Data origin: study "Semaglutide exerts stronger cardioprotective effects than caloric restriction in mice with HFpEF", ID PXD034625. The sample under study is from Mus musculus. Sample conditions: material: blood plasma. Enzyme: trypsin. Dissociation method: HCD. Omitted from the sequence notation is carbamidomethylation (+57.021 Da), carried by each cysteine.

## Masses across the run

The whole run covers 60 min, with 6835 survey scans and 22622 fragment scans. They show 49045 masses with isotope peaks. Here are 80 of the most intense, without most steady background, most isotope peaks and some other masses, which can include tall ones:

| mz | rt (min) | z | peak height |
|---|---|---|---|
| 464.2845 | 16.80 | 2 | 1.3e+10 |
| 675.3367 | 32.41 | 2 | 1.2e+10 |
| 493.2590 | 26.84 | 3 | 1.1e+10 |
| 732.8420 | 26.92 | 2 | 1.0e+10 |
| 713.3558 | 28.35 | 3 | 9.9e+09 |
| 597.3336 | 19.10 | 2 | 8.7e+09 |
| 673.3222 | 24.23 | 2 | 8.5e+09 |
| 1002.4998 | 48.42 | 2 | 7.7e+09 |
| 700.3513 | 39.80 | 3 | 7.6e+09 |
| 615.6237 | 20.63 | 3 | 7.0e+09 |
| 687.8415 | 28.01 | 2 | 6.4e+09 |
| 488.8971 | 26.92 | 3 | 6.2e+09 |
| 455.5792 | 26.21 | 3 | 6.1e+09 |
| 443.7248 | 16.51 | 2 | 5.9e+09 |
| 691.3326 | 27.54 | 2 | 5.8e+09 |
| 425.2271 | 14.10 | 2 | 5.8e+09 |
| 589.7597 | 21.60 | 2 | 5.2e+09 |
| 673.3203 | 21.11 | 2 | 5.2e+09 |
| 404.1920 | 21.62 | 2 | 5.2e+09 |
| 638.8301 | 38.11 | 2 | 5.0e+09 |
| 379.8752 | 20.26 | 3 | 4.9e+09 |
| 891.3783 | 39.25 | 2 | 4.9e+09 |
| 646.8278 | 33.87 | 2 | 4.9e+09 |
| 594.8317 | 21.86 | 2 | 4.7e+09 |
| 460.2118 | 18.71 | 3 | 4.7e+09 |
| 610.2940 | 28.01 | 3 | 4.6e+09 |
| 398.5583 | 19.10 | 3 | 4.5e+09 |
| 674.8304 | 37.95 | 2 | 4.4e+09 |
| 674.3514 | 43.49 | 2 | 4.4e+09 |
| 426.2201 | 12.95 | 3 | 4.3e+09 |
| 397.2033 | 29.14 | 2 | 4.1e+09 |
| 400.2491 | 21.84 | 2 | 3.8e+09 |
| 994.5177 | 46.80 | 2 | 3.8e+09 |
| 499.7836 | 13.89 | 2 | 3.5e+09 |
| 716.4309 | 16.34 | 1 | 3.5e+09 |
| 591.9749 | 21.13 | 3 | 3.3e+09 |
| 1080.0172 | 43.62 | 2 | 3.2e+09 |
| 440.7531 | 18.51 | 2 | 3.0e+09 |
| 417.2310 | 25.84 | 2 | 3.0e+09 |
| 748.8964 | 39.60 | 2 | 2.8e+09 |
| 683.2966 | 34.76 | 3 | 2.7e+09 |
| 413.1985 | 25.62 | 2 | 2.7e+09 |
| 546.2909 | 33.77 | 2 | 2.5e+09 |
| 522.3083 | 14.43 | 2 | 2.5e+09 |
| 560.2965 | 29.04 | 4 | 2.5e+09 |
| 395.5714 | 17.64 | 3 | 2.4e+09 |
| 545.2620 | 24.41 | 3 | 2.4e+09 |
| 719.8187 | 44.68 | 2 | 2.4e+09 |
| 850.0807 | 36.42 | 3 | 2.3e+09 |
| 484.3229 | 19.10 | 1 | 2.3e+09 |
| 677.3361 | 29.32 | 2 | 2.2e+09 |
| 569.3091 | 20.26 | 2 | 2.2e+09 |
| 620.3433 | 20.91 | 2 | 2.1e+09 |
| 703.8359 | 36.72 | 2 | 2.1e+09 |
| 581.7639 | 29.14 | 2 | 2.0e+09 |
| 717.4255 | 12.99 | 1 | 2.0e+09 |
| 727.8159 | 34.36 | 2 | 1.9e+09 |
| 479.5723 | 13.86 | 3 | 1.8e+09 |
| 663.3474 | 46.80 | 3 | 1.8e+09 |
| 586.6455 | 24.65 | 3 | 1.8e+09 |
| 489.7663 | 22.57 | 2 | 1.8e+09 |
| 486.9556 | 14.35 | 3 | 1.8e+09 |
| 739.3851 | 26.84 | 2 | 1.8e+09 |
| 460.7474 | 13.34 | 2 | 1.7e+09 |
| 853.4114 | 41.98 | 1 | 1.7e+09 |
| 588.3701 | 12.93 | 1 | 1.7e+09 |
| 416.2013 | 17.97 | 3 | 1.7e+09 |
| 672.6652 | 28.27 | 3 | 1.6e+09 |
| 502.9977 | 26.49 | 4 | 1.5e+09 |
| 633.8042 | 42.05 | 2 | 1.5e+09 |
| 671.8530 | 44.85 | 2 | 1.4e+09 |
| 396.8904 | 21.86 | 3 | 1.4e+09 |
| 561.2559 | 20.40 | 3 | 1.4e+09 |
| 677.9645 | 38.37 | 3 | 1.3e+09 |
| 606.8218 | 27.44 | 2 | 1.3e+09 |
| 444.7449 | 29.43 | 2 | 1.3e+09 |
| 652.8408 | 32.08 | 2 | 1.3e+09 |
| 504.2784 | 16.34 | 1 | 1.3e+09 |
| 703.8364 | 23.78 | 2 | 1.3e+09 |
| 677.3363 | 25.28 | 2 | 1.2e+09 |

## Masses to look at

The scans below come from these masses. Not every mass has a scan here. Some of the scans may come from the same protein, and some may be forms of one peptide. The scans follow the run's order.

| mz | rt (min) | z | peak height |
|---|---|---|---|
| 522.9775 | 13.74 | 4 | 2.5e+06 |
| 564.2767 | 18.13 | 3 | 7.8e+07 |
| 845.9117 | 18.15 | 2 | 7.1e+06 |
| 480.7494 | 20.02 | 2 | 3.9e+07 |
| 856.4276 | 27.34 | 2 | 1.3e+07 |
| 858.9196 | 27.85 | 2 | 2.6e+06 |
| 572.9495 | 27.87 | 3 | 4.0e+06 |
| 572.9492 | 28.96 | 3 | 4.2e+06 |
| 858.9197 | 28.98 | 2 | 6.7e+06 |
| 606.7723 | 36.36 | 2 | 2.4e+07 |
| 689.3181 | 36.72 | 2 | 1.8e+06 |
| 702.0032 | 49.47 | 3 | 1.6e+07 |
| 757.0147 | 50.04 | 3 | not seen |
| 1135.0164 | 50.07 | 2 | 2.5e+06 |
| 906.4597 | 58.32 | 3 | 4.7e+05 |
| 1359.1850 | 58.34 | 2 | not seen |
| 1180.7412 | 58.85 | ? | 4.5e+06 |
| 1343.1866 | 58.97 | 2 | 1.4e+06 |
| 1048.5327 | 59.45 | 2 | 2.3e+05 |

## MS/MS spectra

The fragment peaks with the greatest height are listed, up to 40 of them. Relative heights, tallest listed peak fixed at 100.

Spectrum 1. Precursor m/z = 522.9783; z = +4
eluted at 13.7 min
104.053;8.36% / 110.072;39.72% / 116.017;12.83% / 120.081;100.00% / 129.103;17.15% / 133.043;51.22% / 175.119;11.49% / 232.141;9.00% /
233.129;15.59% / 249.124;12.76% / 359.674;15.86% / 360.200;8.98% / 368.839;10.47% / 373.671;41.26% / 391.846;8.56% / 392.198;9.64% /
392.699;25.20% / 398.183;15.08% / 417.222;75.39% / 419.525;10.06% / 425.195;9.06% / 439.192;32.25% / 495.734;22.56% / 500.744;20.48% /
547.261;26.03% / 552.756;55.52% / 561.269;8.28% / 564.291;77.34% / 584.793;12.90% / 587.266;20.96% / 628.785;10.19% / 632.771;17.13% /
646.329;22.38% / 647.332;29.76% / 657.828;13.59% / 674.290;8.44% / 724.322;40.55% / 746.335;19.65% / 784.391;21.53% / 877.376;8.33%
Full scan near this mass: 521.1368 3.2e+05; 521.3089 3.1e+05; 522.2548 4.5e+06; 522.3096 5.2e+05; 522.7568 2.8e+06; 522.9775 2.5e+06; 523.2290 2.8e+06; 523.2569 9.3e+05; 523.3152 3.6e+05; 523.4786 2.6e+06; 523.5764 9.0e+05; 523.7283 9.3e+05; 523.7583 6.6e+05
Possible peptides:
1. RHEEGHMLNCTCFGQGR | 99%
Matched peaks: F immonium at 120.081; y5 at 564.291; y4 at 417.222; b9++ at 552.756; C(cam) immonium at 133.043; b6++ at 373.671; y6 at 724.322; H immonium at 110.072; b7++ at 439.192; y5-NH3 at 547.261; b8++ at 495.734; b6 at 746.335; b10++ at 632.771; y1 at 175.119; b9+++ at 368.839; y2 at 232.141; y3 at 360.200; b11-H2O++ at 674.290; M immonium at 104.053; b7 at 877.376

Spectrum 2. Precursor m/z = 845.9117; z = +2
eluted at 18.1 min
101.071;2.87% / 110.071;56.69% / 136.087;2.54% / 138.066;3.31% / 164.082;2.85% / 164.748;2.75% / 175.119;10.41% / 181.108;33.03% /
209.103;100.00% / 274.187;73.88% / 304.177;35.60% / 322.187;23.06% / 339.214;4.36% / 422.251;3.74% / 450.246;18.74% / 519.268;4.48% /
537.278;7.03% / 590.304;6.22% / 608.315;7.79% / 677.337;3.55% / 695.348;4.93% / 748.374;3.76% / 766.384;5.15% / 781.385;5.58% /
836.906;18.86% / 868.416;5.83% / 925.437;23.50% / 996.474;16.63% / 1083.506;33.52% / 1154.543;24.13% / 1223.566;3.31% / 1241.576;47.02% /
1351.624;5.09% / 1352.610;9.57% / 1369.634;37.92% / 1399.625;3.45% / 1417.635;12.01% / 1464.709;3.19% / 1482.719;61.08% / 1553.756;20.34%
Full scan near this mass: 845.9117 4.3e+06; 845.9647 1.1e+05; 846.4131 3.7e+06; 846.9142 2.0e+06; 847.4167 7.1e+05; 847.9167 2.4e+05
Possible peptides:
1. HALQSASAGSGSFTDVR | 99%
Matched peaks: b2 at 209.103; y2 at 274.187; y15 at 1482.719; H immonium at 110.071; y13 at 1241.576; y14 at 1369.634; b3-H2O at 304.177; y11 at 1083.506; a2 at 181.108; y12 at 1154.543; y9 at 925.437; b3 at 322.187; y16 at 1553.756; precursor-H2O++ at 836.906; b4 at 450.246; y10 at 996.474; b15 at 1417.635; y1 at 175.119; y14-NH3 at 1352.610; b6 at 608.315; b5 at 537.278; b6-H2O at 590.304; y8 at 868.416; y7 at 781.385; b8 at 766.384; y14-H2O at 1351.624; b7 at 695.348; b5-H2O at 519.268; b8-H2O at 748.374; a4 at 422.251; b7-H2O at 677.337; b15-H2O at 1399.625; y13-H2O at 1223.566; y15-H2O at 1464.709; Q immonium at 101.071

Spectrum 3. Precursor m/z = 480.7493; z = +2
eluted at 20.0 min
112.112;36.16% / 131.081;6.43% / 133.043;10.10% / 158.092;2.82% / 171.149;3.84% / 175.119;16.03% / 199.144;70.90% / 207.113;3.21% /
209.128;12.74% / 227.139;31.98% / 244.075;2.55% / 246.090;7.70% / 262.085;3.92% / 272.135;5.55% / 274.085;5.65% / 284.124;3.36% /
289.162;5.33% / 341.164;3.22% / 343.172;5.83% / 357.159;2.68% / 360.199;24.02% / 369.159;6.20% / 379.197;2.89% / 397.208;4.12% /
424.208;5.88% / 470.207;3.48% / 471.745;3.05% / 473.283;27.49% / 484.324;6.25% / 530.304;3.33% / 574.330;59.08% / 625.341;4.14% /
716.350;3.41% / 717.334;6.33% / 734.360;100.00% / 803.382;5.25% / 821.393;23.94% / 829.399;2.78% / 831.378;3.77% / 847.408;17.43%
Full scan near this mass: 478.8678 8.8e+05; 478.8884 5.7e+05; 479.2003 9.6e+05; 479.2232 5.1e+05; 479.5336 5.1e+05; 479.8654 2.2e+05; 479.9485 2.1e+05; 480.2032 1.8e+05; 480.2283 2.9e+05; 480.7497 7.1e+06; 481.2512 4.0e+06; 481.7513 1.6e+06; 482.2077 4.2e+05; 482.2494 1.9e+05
Possible peptides:
1. [Delta:H(2)C(2)]-ISCTIANR | 60%
Matched peaks: y6 at 734.360; a2 at 199.144; y5 at 574.330; a1 at 112.112; b2 at 227.139; y4 at 473.283; y3 at 360.199; y7 at 821.393; y1 at 175.119; b2-H2O at 209.128; C(cam) immonium at 133.043; y6-NH3 at 717.334; b3-H2O at 369.159; y3-NH3 at 343.172; y2-NH3 at 272.135; y2 at 289.162; y7-H2O at 803.382; int(CT) at 262.085; b4-H2O at 470.207; y6-H2O at 716.350; precursor-H2O++ at 471.745; y1-NH3 at 158.092; int(CT-H2O) at 244.075

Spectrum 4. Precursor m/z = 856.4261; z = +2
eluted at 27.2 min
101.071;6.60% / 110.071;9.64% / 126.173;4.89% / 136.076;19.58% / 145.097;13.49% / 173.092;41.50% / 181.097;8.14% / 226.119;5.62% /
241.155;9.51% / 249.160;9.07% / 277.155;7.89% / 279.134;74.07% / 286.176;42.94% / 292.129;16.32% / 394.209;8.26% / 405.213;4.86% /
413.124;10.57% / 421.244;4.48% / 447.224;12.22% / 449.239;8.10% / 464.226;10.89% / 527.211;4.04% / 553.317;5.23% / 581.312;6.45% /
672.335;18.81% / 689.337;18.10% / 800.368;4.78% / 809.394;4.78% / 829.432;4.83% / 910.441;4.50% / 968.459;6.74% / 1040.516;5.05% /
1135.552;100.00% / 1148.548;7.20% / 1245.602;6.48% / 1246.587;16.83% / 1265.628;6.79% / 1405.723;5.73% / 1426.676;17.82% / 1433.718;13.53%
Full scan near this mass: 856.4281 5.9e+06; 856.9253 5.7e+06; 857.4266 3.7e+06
Possible peptides:
1. TAIYQPQTHPQPAPY | 99%
Matched peaks: y10 at 1135.552; y2 at 279.134; b3 at 286.176; b2 at 173.092; Y immonium at 136.076; y6 at 672.335; int(PQTHPQ) at 689.337; y12 at 1426.676; y11-NH3 at 1246.587; int(YQ) at 292.129; b13 at 1433.718; a2 at 145.097; y4 at 447.224; int(PQTH) at 464.226; H immonium at 110.071; int(IY-CO) at 249.160; int(PQPA) at 394.209; b4 at 449.239; int(IY) at 277.155; b11 at 1265.628; Q immonium at 101.071; y11-H2O at 1245.602; a13 at 1405.723; int(QP) at 226.119; b9 at 1040.516; int(IYQ) at 405.213; y7 at 809.394; y8 at 910.441; a4 at 421.244

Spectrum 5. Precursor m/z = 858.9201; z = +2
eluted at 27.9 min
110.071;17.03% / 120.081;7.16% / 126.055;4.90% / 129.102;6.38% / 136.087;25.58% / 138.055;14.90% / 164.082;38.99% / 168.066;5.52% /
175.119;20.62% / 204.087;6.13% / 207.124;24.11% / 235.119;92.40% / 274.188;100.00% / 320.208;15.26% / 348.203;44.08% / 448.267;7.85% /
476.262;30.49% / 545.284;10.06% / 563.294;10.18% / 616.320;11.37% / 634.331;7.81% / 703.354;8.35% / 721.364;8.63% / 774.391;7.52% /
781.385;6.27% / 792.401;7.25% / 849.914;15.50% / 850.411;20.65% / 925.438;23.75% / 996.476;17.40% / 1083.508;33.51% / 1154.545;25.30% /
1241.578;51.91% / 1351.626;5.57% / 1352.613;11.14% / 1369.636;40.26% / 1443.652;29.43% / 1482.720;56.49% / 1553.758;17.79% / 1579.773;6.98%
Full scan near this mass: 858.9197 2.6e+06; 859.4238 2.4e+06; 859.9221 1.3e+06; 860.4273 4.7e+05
Against scan 2, this peptide measures about 26.02 Da heavier. Recurring here: scan 2's y9, y10, y11, y12, y13, y14, y15 and y16. Shifted by that mass: scan 2's b2 to 235.119, b3 to 348.203, b4 to 476.262, b5 to 563.294, b6 to 634.331.
Possible peptides:
1. [Delta:H(2)C(2)]-HALQSASAGSGSFTDVR | 90%
Matched peaks: y2 at 274.188; b2 at 235.119; y15 at 1482.720; y13 at 1241.578; b3 at 348.203; y14 at 1369.636; b1 at 164.082; y11 at 1083.508; b4 at 476.262; b15 at 1443.652; a1 at 136.087; y12 at 1154.545; a2 at 207.124; y9 at 925.438; precursor-NH3++ at 850.411; y1 at 175.119; y16 at 1553.758; y10 at 996.476; H immonium at 110.071; precursor-H2O++ at 849.914; a3 at 320.208; b6-H2O at 616.320; y14-NH3 at 1352.613; b5 at 563.294; b5-H2O at 545.284; b7 at 721.364; b7-H2O at 703.354; a4 at 448.267; b6 at 634.331; b8-H2O at 774.391; b8 at 792.401; F immonium at 120.081; y7 at 781.385; y14-H2O at 1351.626

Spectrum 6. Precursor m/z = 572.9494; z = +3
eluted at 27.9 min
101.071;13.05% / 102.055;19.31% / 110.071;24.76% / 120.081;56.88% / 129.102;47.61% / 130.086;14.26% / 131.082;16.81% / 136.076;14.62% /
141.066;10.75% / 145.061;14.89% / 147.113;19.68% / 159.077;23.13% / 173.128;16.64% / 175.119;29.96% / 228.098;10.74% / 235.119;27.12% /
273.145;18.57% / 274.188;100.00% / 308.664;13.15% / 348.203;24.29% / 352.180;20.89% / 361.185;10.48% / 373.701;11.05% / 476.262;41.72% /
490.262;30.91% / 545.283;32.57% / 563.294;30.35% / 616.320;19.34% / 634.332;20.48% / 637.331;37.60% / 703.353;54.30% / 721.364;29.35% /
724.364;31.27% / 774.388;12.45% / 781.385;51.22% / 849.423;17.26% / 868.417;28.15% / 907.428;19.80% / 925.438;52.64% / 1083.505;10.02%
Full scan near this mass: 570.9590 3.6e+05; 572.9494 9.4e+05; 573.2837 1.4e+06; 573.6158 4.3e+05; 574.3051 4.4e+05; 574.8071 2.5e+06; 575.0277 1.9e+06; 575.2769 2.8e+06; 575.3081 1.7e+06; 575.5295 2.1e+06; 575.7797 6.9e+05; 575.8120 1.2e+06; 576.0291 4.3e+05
Same neutral mass as scan 5, at another charge and at about the same time. Shared peaks include that scan's b5, b6, b7, y1, y2, y7, y9 and y11.
Possible peptides:
1. [Delta:H(2)C(2)]-HALQSASAGSGSFTDVR | 80%
Matched peaks: y2 at 274.188; F immonium at 120.081; b7-H2O at 703.353; y9 at 925.438; y7 at 781.385; b4 at 476.262; y5 at 637.331; b5-H2O at 545.283; y6 at 724.364; y4 at 490.262; b5 at 563.294; y1 at 175.119; b7 at 721.364; y8 at 868.417; b2 at 235.119; H immonium at 110.071; b3 at 348.203; int(SA) at 159.077; b7-H2O++ at 352.180; b6 at 634.332; y9-H2O at 907.428; b6-H2O at 616.320; b5-H2O++ at 273.145; b9 at 849.423; int(SA-CO) at 131.082; int(GS) at 145.061; b6-H2O++ at 308.664; Q immonium at 101.071; b8-H2O at 774.388; int(SA-H2O) at 141.066; b7++ at 361.185; y11 at 1083.505

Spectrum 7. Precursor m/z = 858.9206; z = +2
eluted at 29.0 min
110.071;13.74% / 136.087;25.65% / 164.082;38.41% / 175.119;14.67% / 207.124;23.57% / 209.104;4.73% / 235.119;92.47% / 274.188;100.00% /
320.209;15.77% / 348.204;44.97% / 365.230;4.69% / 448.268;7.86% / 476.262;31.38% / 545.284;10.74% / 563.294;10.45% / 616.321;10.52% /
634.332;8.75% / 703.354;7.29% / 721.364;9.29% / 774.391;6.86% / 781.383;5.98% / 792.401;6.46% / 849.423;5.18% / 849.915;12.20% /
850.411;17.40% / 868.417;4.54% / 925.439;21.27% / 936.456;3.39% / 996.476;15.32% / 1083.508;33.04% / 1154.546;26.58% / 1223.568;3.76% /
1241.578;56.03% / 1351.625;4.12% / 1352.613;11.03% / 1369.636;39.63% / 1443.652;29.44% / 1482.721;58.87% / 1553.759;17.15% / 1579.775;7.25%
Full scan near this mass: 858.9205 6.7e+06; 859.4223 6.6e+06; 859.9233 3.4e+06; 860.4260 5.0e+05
Same precursor as scan 5. The peaks in common include scan 5's y9, y10, y11, y12, y13, y14, y15 and y16.
Possible peptides:
1. [Delta:H(2)C(2)]-HALQSASAGSGSFTDVR | 90%
Matched peaks: y2 at 274.188; b2 at 235.119; y15 at 1482.721; y13 at 1241.578; b3 at 348.204; y14 at 1369.636; b1 at 164.082; y11 at 1083.508; b4 at 476.262; b15 at 1443.652; y12 at 1154.546; a1 at 136.087; a2 at 207.124; y9 at 925.439; precursor-NH3++ at 850.411; y16 at 1553.759; a3 at 320.209; y10 at 996.476; y1 at 175.119; H immonium at 110.071; precursor-H2O++ at 849.915; y14-NH3 at 1352.613; b5-H2O at 545.284; b6-H2O at 616.321; b5 at 563.294; b7 at 721.364; b6 at 634.332; a4 at 448.268; b7-H2O at 703.354; b8-H2O at 774.391; b8 at 792.401; y7 at 781.383; b9 at 849.423; y8 at 868.417; y14-H2O at 1351.625; y13-H2O at 1223.568; b10 at 936.456

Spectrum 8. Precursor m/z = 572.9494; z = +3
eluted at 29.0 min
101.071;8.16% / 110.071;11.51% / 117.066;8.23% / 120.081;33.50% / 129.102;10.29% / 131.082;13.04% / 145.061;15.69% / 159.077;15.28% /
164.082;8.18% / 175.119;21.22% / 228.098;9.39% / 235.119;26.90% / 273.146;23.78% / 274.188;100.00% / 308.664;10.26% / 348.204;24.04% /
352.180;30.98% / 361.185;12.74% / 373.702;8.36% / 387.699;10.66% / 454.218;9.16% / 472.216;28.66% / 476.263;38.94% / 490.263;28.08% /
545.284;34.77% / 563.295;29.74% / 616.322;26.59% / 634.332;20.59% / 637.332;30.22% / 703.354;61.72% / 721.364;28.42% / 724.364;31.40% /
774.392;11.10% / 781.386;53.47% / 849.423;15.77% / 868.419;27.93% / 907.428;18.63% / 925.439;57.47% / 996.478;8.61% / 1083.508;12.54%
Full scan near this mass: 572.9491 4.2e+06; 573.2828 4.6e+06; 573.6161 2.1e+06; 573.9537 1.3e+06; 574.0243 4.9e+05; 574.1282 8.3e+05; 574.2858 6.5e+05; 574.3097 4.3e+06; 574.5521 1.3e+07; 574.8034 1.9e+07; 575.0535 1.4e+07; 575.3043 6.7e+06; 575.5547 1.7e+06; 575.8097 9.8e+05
Same neutral mass as scan 7, in a different charge state and at about the same time. Shared peaks include that scan's b9, y1, y2, y7, y8, y9, y10 and y11.
Possible peptides:
1. [Delta:H(2)C(2)]-HALQSASAGSGSFTDVR | 85%
Matched peaks: y2 at 274.188; b7-H2O at 703.354; y9 at 925.439; y7 at 781.386; b4 at 476.263; b5-H2O at 545.284; F immonium at 120.081; y6 at 724.364; b7-H2O++ at 352.180; y5 at 637.332; b5 at 563.295; b7 at 721.364; y4 at 490.263; y8 at 868.419; b2 at 235.119; b6-H2O at 616.322; b3 at 348.204; b5-H2O++ at 273.146; y1 at 175.119; b6 at 634.332; y9-H2O at 907.428; b9 at 849.423; int(GS) at 145.061; int(SA) at 159.077; int(SA-CO) at 131.082; b7++ at 361.185; y11 at 1083.508; H immonium at 110.071; b8-H2O at 774.392; b8-H2O++ at 387.699; b6-H2O++ at 308.664; y9-H2O++ at 454.218; y10 at 996.478; int(GS-CO) at 117.066; b1 at 164.082; Q immonium at 101.071

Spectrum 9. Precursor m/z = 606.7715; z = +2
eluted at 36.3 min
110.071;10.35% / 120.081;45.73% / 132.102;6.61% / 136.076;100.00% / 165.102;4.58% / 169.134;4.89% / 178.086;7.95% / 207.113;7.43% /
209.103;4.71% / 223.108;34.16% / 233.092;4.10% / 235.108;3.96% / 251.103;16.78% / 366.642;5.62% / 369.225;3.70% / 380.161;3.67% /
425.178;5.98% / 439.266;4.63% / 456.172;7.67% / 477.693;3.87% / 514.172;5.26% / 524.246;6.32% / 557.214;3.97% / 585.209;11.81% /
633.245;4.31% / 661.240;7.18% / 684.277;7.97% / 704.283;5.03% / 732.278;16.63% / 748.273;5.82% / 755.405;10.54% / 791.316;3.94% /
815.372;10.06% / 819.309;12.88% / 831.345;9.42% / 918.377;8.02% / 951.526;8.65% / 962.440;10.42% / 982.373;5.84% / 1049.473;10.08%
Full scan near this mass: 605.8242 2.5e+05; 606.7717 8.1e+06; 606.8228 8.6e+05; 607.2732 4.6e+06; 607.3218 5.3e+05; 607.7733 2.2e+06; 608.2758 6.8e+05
Possible peptides:
1. YSFCTDHAVL | 99%
Matched peaks: Y immonium at 136.076; F immonium at 120.081; a2 at 223.108; b2 at 251.103; y8 at 962.440; H immonium at 110.071; y9 at 1049.473; y7 at 815.372; b7++ at 456.172; int(SF-CO) at 207.113; y1 at 132.102; int(TDHA) at 425.178; b8 at 982.373; int(CTDH) at 514.172; int(HA) at 209.103; y4 at 439.266; b2-H2O at 233.092; int(SF) at 235.108; b3-H2O at 380.161

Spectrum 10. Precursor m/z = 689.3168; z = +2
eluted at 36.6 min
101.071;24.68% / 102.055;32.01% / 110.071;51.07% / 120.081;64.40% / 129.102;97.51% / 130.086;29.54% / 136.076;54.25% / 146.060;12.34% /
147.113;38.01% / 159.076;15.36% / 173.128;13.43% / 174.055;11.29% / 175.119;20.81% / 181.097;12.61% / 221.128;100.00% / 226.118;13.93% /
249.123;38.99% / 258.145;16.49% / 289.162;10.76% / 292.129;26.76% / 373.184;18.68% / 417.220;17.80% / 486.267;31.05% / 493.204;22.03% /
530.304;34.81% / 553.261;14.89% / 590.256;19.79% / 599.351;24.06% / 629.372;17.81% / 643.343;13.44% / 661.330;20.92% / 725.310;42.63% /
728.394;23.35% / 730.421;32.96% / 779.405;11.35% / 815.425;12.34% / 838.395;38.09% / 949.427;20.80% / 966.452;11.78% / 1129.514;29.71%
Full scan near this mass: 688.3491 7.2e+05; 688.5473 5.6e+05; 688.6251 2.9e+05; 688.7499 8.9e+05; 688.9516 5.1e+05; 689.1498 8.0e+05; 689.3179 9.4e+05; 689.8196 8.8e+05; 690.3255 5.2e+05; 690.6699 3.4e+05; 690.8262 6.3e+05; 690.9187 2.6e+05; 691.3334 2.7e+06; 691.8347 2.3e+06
Possible peptides:
1. TFYQIGDSW[Trp->Kynurenin]EK | 90%
Matched peaks: a2 at 221.128; y1-H2O at 129.102; F immonium at 120.081; Y immonium at 136.076; y6 at 725.310; b2 at 249.123; y7 at 838.395; y1 at 147.113; E immonium at 102.055; y9 at 1129.514; y1-NH3 at 130.086; int(YQ) at 292.129; Q immonium at 101.071; y8-NH3 at 949.427; y2-H2O at 258.145; y4 at 553.261; y8 at 966.452

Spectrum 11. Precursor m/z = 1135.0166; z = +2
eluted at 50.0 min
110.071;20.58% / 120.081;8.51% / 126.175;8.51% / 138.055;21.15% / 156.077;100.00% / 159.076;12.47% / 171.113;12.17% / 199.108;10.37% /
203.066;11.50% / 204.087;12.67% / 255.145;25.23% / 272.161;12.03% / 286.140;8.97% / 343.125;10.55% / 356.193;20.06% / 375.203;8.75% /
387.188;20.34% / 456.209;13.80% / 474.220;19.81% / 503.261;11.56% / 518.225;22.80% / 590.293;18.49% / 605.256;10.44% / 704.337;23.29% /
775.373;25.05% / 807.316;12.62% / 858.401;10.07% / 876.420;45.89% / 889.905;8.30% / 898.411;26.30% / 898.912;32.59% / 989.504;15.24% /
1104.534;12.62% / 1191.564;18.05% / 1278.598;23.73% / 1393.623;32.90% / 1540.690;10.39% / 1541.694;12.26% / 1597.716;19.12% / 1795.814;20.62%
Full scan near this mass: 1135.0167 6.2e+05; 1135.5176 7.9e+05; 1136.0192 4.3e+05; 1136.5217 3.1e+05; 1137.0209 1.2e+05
Possible peptides:
1. TGLDSPTGFDSSDITANSFTVH | 99%
Matched peaks: y1 at 156.077; b14 at 1393.623; y17++ M+1 at 898.912; y17++ at 898.411; y2 at 255.145; y7 at 775.373; y12 at 1278.598; y6 at 704.337; int(PTGFD) at 518.225; y17 at 1795.814; H immonium at 110.071; b4 at 387.188; y3 at 356.193; b5 at 474.220; y15 at 1597.716; y5 at 590.293; y11 at 1191.564; y9 at 989.504; b5-H2O at 456.209; y10 at 1104.534; b2 at 159.076; y14 M+1 at 1541.694; int(GL) at 171.113; b3 at 272.161; y4 at 503.261; int(DS) at 203.066; int(PTGFDS) at 605.256; y14 at 1540.690; int(PT) at 199.108; b9-H2O at 858.401; int(GLD) at 286.140; F immonium at 120.081; y17-NH3++ at 889.905

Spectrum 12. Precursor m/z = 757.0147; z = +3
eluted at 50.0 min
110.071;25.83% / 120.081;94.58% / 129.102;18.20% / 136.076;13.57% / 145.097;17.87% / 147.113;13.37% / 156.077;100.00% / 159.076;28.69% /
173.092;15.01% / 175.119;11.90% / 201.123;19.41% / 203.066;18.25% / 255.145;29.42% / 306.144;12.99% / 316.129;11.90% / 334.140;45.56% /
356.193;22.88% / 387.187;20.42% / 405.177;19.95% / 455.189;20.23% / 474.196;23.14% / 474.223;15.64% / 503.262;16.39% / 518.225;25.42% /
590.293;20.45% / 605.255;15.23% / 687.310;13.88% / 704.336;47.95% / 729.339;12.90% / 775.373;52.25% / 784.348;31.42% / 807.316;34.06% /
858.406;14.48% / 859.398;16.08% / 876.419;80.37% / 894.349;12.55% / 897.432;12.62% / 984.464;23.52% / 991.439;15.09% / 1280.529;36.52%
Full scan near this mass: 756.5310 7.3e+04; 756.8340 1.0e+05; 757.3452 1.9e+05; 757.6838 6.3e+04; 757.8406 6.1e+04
Same neutral mass as scan 11, at another charge and at about the same time. Recurring here: that scan's b5, y1, y2, y3, y4, y5, y6 and y7.
Possible peptides:
1. TGLDSPTGFDSSDITANSFTVH | 99%
Matched peaks: y1 at 156.077; F immonium at 120.081; y7 at 775.373; y6 at 704.336; b13 at 1280.529; y2 at 255.145; b2 at 159.076; H immonium at 110.071; int(PTGFD) at 518.225; y3 at 356.193; y5 at 590.293; b4 at 387.187; int(TV) at 201.123; int(DS) at 203.066; int(TA-CO) at 145.097; y4 at 503.262; y8-NH3 at 859.398; b5 at 474.223; int(PTGFDS) at 605.255; b10 at 991.439; int(TA) at 173.092; b9-H2O at 858.406; y6-NH3 at 687.310; int(TGF) at 306.144; b8 at 729.339

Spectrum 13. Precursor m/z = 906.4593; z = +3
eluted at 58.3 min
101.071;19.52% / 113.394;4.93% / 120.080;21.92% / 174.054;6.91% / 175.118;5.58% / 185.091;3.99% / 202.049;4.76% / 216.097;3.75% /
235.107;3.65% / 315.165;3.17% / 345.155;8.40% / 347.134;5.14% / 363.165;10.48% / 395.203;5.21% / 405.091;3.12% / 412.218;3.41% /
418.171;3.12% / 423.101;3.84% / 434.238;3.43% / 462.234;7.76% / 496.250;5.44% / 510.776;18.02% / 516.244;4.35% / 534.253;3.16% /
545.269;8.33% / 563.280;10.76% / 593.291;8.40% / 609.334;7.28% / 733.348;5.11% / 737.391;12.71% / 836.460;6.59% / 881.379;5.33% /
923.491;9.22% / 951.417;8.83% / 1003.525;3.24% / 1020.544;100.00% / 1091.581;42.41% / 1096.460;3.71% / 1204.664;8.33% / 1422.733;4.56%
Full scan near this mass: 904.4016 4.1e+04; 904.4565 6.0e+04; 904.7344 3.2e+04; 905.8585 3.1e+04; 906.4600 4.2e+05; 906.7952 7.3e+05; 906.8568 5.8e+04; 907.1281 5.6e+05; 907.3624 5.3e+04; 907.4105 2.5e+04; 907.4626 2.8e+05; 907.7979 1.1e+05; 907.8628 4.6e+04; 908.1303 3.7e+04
Possible peptides:
1. FSQVTPTSFTAQW[Dioxidation]IAPSVQLTGYR | 90%
Matched peaks: y9 at 1020.544; y10 at 1091.581; F immonium at 120.080; Q immonium at 101.071; y9++ at 510.776; y6 at 737.391; b5 at 563.280; b3 at 363.165; y8 at 923.491; b3-H2O at 345.155; b5-H2O at 545.269; y11 at 1204.664; b4 at 462.234; y5 at 609.334; y7 at 836.460; y1 at 175.118; y4 at 496.250; y3 at 395.203; int(QW[Dioxidation]) at 347.134; y12 at 1422.733; int(PS) at 185.091; int(SQ) at 216.097; b2 at 235.107; a4 at 434.238; int(PSVQ) at 412.218; y9-NH3 at 1003.525; int(SQV) at 315.165; int(PTSFT) at 534.253; int(AQW[Dioxidation]) at 418.171

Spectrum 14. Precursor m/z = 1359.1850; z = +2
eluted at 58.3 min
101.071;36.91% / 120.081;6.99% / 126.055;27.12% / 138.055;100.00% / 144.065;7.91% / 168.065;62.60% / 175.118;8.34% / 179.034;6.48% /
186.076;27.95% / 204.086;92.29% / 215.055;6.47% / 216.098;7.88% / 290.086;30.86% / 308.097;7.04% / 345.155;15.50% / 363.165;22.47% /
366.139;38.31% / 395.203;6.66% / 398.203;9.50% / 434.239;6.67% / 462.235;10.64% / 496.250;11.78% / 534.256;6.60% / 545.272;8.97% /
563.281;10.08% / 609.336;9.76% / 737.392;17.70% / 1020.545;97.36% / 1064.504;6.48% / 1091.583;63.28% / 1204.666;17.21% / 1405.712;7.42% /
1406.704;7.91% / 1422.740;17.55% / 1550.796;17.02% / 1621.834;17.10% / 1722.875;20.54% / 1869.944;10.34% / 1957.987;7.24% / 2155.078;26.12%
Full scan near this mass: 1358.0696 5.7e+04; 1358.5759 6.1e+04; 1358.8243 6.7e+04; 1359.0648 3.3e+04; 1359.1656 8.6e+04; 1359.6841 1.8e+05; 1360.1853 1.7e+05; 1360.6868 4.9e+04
Same neutral mass as scan 13, at another charge and at about the same time. Shared peaks include that scan's y3, y4, y5, y6, y9, y10, y11 and y12.
Possible peptides:
1. FSQVTPTSFTAQW[Dioxidation]IAPSVQLTGYR | 90%
Matched peaks: y9 at 1020.545; y10 at 1091.583; Q immonium at 101.071; y19 at 2155.078; b3 at 363.165; y15 at 1722.875; y6 at 737.392; y12 at 1422.740; y11 at 1204.666; y14 at 1621.834; y13 at 1550.796; b3-H2O at 345.155; y4 at 496.250; b4 at 462.235; y16 at 1869.944; b5 at 563.281; y5 at 609.336; b5-H2O at 545.272; y1 at 175.118; y12-NH3 M+1 at 1406.704; int(SQ) at 216.098; y12-NH3 at 1405.712; F immonium at 120.081; a4 at 434.239; y3 at 395.203; int(PTSFT) at 534.256

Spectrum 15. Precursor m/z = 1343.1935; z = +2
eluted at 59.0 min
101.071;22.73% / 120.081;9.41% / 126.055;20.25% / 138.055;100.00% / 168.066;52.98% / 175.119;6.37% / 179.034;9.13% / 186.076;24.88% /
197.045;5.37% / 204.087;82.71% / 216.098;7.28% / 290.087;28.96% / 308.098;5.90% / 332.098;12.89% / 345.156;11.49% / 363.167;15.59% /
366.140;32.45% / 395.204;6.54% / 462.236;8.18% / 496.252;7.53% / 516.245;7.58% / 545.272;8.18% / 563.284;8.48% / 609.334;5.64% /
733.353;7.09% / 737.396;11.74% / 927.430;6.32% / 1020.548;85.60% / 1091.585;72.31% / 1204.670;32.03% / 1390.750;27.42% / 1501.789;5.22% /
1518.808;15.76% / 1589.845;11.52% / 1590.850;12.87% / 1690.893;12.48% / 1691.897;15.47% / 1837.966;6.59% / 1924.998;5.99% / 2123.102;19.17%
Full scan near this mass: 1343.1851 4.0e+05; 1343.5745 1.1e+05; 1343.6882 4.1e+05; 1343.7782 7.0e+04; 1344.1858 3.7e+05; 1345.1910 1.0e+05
Against scan 14, this peptide measures about 31.98 Da lighter. Shared peaks include scan 14's y1, y3, y4, y5, y6, y9, y10 and y11. Moved by the same mass: that scan's y12 to 1390.750, y13 to 1518.808, y14 to 1589.845, y15 to 1690.893, y16 to 1837.966.
Possible peptides:
1. FSQVTPTSFTAQWIAPSVQLTGYR | 99%
Matched peaks: y9 at 1020.548; y10 at 1091.585; y11 at 1204.670; y12 at 1390.750; Q immonium at 101.071; y19 at 2123.102; y13 at 1518.808; b3 at 363.167; y15 M+1 at 1691.897; y14 M+1 at 1590.850; y15 at 1690.893; y6 at 737.396; y14 at 1589.845; b3-H2O at 345.156; F immonium at 120.081; b5 at 563.284; b4 at 462.236; b5-H2O at 545.272; y4 at 496.252; int(SQ) at 216.098; y16 at 1837.966; y3 at 395.204; y1 at 175.119; y17 at 1924.998; y5 at 609.334; y13-NH3 at 1501.789

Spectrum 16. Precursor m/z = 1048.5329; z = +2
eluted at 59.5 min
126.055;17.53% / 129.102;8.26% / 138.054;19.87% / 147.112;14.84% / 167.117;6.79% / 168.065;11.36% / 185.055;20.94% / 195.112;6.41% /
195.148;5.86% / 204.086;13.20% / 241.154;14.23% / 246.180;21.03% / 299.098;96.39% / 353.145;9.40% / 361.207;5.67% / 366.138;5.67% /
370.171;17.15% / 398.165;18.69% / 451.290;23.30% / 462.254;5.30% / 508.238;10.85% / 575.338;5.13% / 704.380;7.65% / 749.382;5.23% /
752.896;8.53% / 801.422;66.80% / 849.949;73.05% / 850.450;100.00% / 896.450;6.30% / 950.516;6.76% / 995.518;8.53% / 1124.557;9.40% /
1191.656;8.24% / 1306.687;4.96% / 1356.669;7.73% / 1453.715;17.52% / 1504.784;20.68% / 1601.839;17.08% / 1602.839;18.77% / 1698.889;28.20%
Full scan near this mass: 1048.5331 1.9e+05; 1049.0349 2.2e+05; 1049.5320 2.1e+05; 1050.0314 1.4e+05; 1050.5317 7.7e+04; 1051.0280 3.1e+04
Possible peptides:
1. SD[Dehydrated]NVPPPTDLQFVELTDVK | 60%
2. S[Dehydrated]DNVPPPTDLQFVELTDVK | 30%
Same sequence; the site is what is uncertain.
Matched peaks (first sequence): y15++ M+1 at 850.450; b3 at 299.098; y15++ at 849.949; y14++ at 801.422; y15 at 1698.889; y2 at 246.180; b2 at 185.055; y13 at 1504.784; y14 M+1 at 1602.839; b4 at 398.165; a4 at 370.171; y14 at 1601.839; y1 at 147.112; int(PPPTD) at 508.238; y13++ at 752.896; y1-H2O at 129.102; y10 at 1191.656; y6 at 704.380; int(PP-CO) at 167.117; y8 at 950.516; int(PP) at 195.112; y3 at 361.207; y4 at 462.254; y5 at 575.338; y11 at 1306.687

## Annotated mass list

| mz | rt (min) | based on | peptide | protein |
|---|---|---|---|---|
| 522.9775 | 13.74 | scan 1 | RHEEGHMLNCTCFGQGR | Fn1 |
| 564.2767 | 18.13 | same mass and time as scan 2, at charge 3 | HALQSASAGSGSFTDVR | Fn1 |
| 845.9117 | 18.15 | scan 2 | HALQSASAGSGSFTDVR | Fn1 |
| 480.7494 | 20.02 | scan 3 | [Delta:H(2)C(2)]-ISCTIANR (uncertain) | Fn1, if the peptide is right |
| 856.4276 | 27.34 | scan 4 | TAIYQPQTHPQPAPY | Fn1 |
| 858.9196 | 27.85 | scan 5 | [Delta:H(2)C(2)]-HALQSASAGSGSFTDVR | Fn1 |
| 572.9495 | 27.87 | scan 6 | [Delta:H(2)C(2)]-HALQSASAGSGSFTDVR (uncertain) | Fn1, if the peptide is right |
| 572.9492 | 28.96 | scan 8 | [Delta:H(2)C(2)]-HALQSASAGSGSFTDVR | Fn1 |
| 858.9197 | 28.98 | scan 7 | [Delta:H(2)C(2)]-HALQSASAGSGSFTDVR | Fn1 |
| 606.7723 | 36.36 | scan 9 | YSFCTDHAVL | Fn1 |
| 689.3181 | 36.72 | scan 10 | TFYQIGDSW[Trp->Kynurenin]EK | Fn1 |
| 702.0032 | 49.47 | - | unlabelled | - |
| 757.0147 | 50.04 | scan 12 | TGLDSPTGFDSSDITANSFTVH | Fn1 |
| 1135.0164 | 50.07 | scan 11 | TGLDSPTGFDSSDITANSFTVH | Fn1 |
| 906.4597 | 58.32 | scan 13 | FSQVTPTSFTAQW[Dioxidation]IAPSVQLTGYR | Fn1 |
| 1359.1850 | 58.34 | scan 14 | FSQVTPTSFTAQW[Dioxidation]IAPSVQLTGYR | Fn1 |
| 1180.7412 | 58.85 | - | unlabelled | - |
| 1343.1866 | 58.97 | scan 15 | FSQVTPTSFTAQWIAPSVQLTGYR | Fn1 |
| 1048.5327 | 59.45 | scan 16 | SD[Dehydrated]NVPPPTDLQFVELTDVK (site uncertain) | Fn1 |

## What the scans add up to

- Scans 1, 2, 4, 5, 7, 8, 9, 10, 11, 12, 13, 14, 15 and 16: 8 peptides of Fibronectin (Fn1, P11276). These scans cover residues 274-305, 398-407, 534-550, 568-578, 903-921, 1446-1467 and 1820-1843 of its 2477 residues. Scans 3 and 6 may belong here too.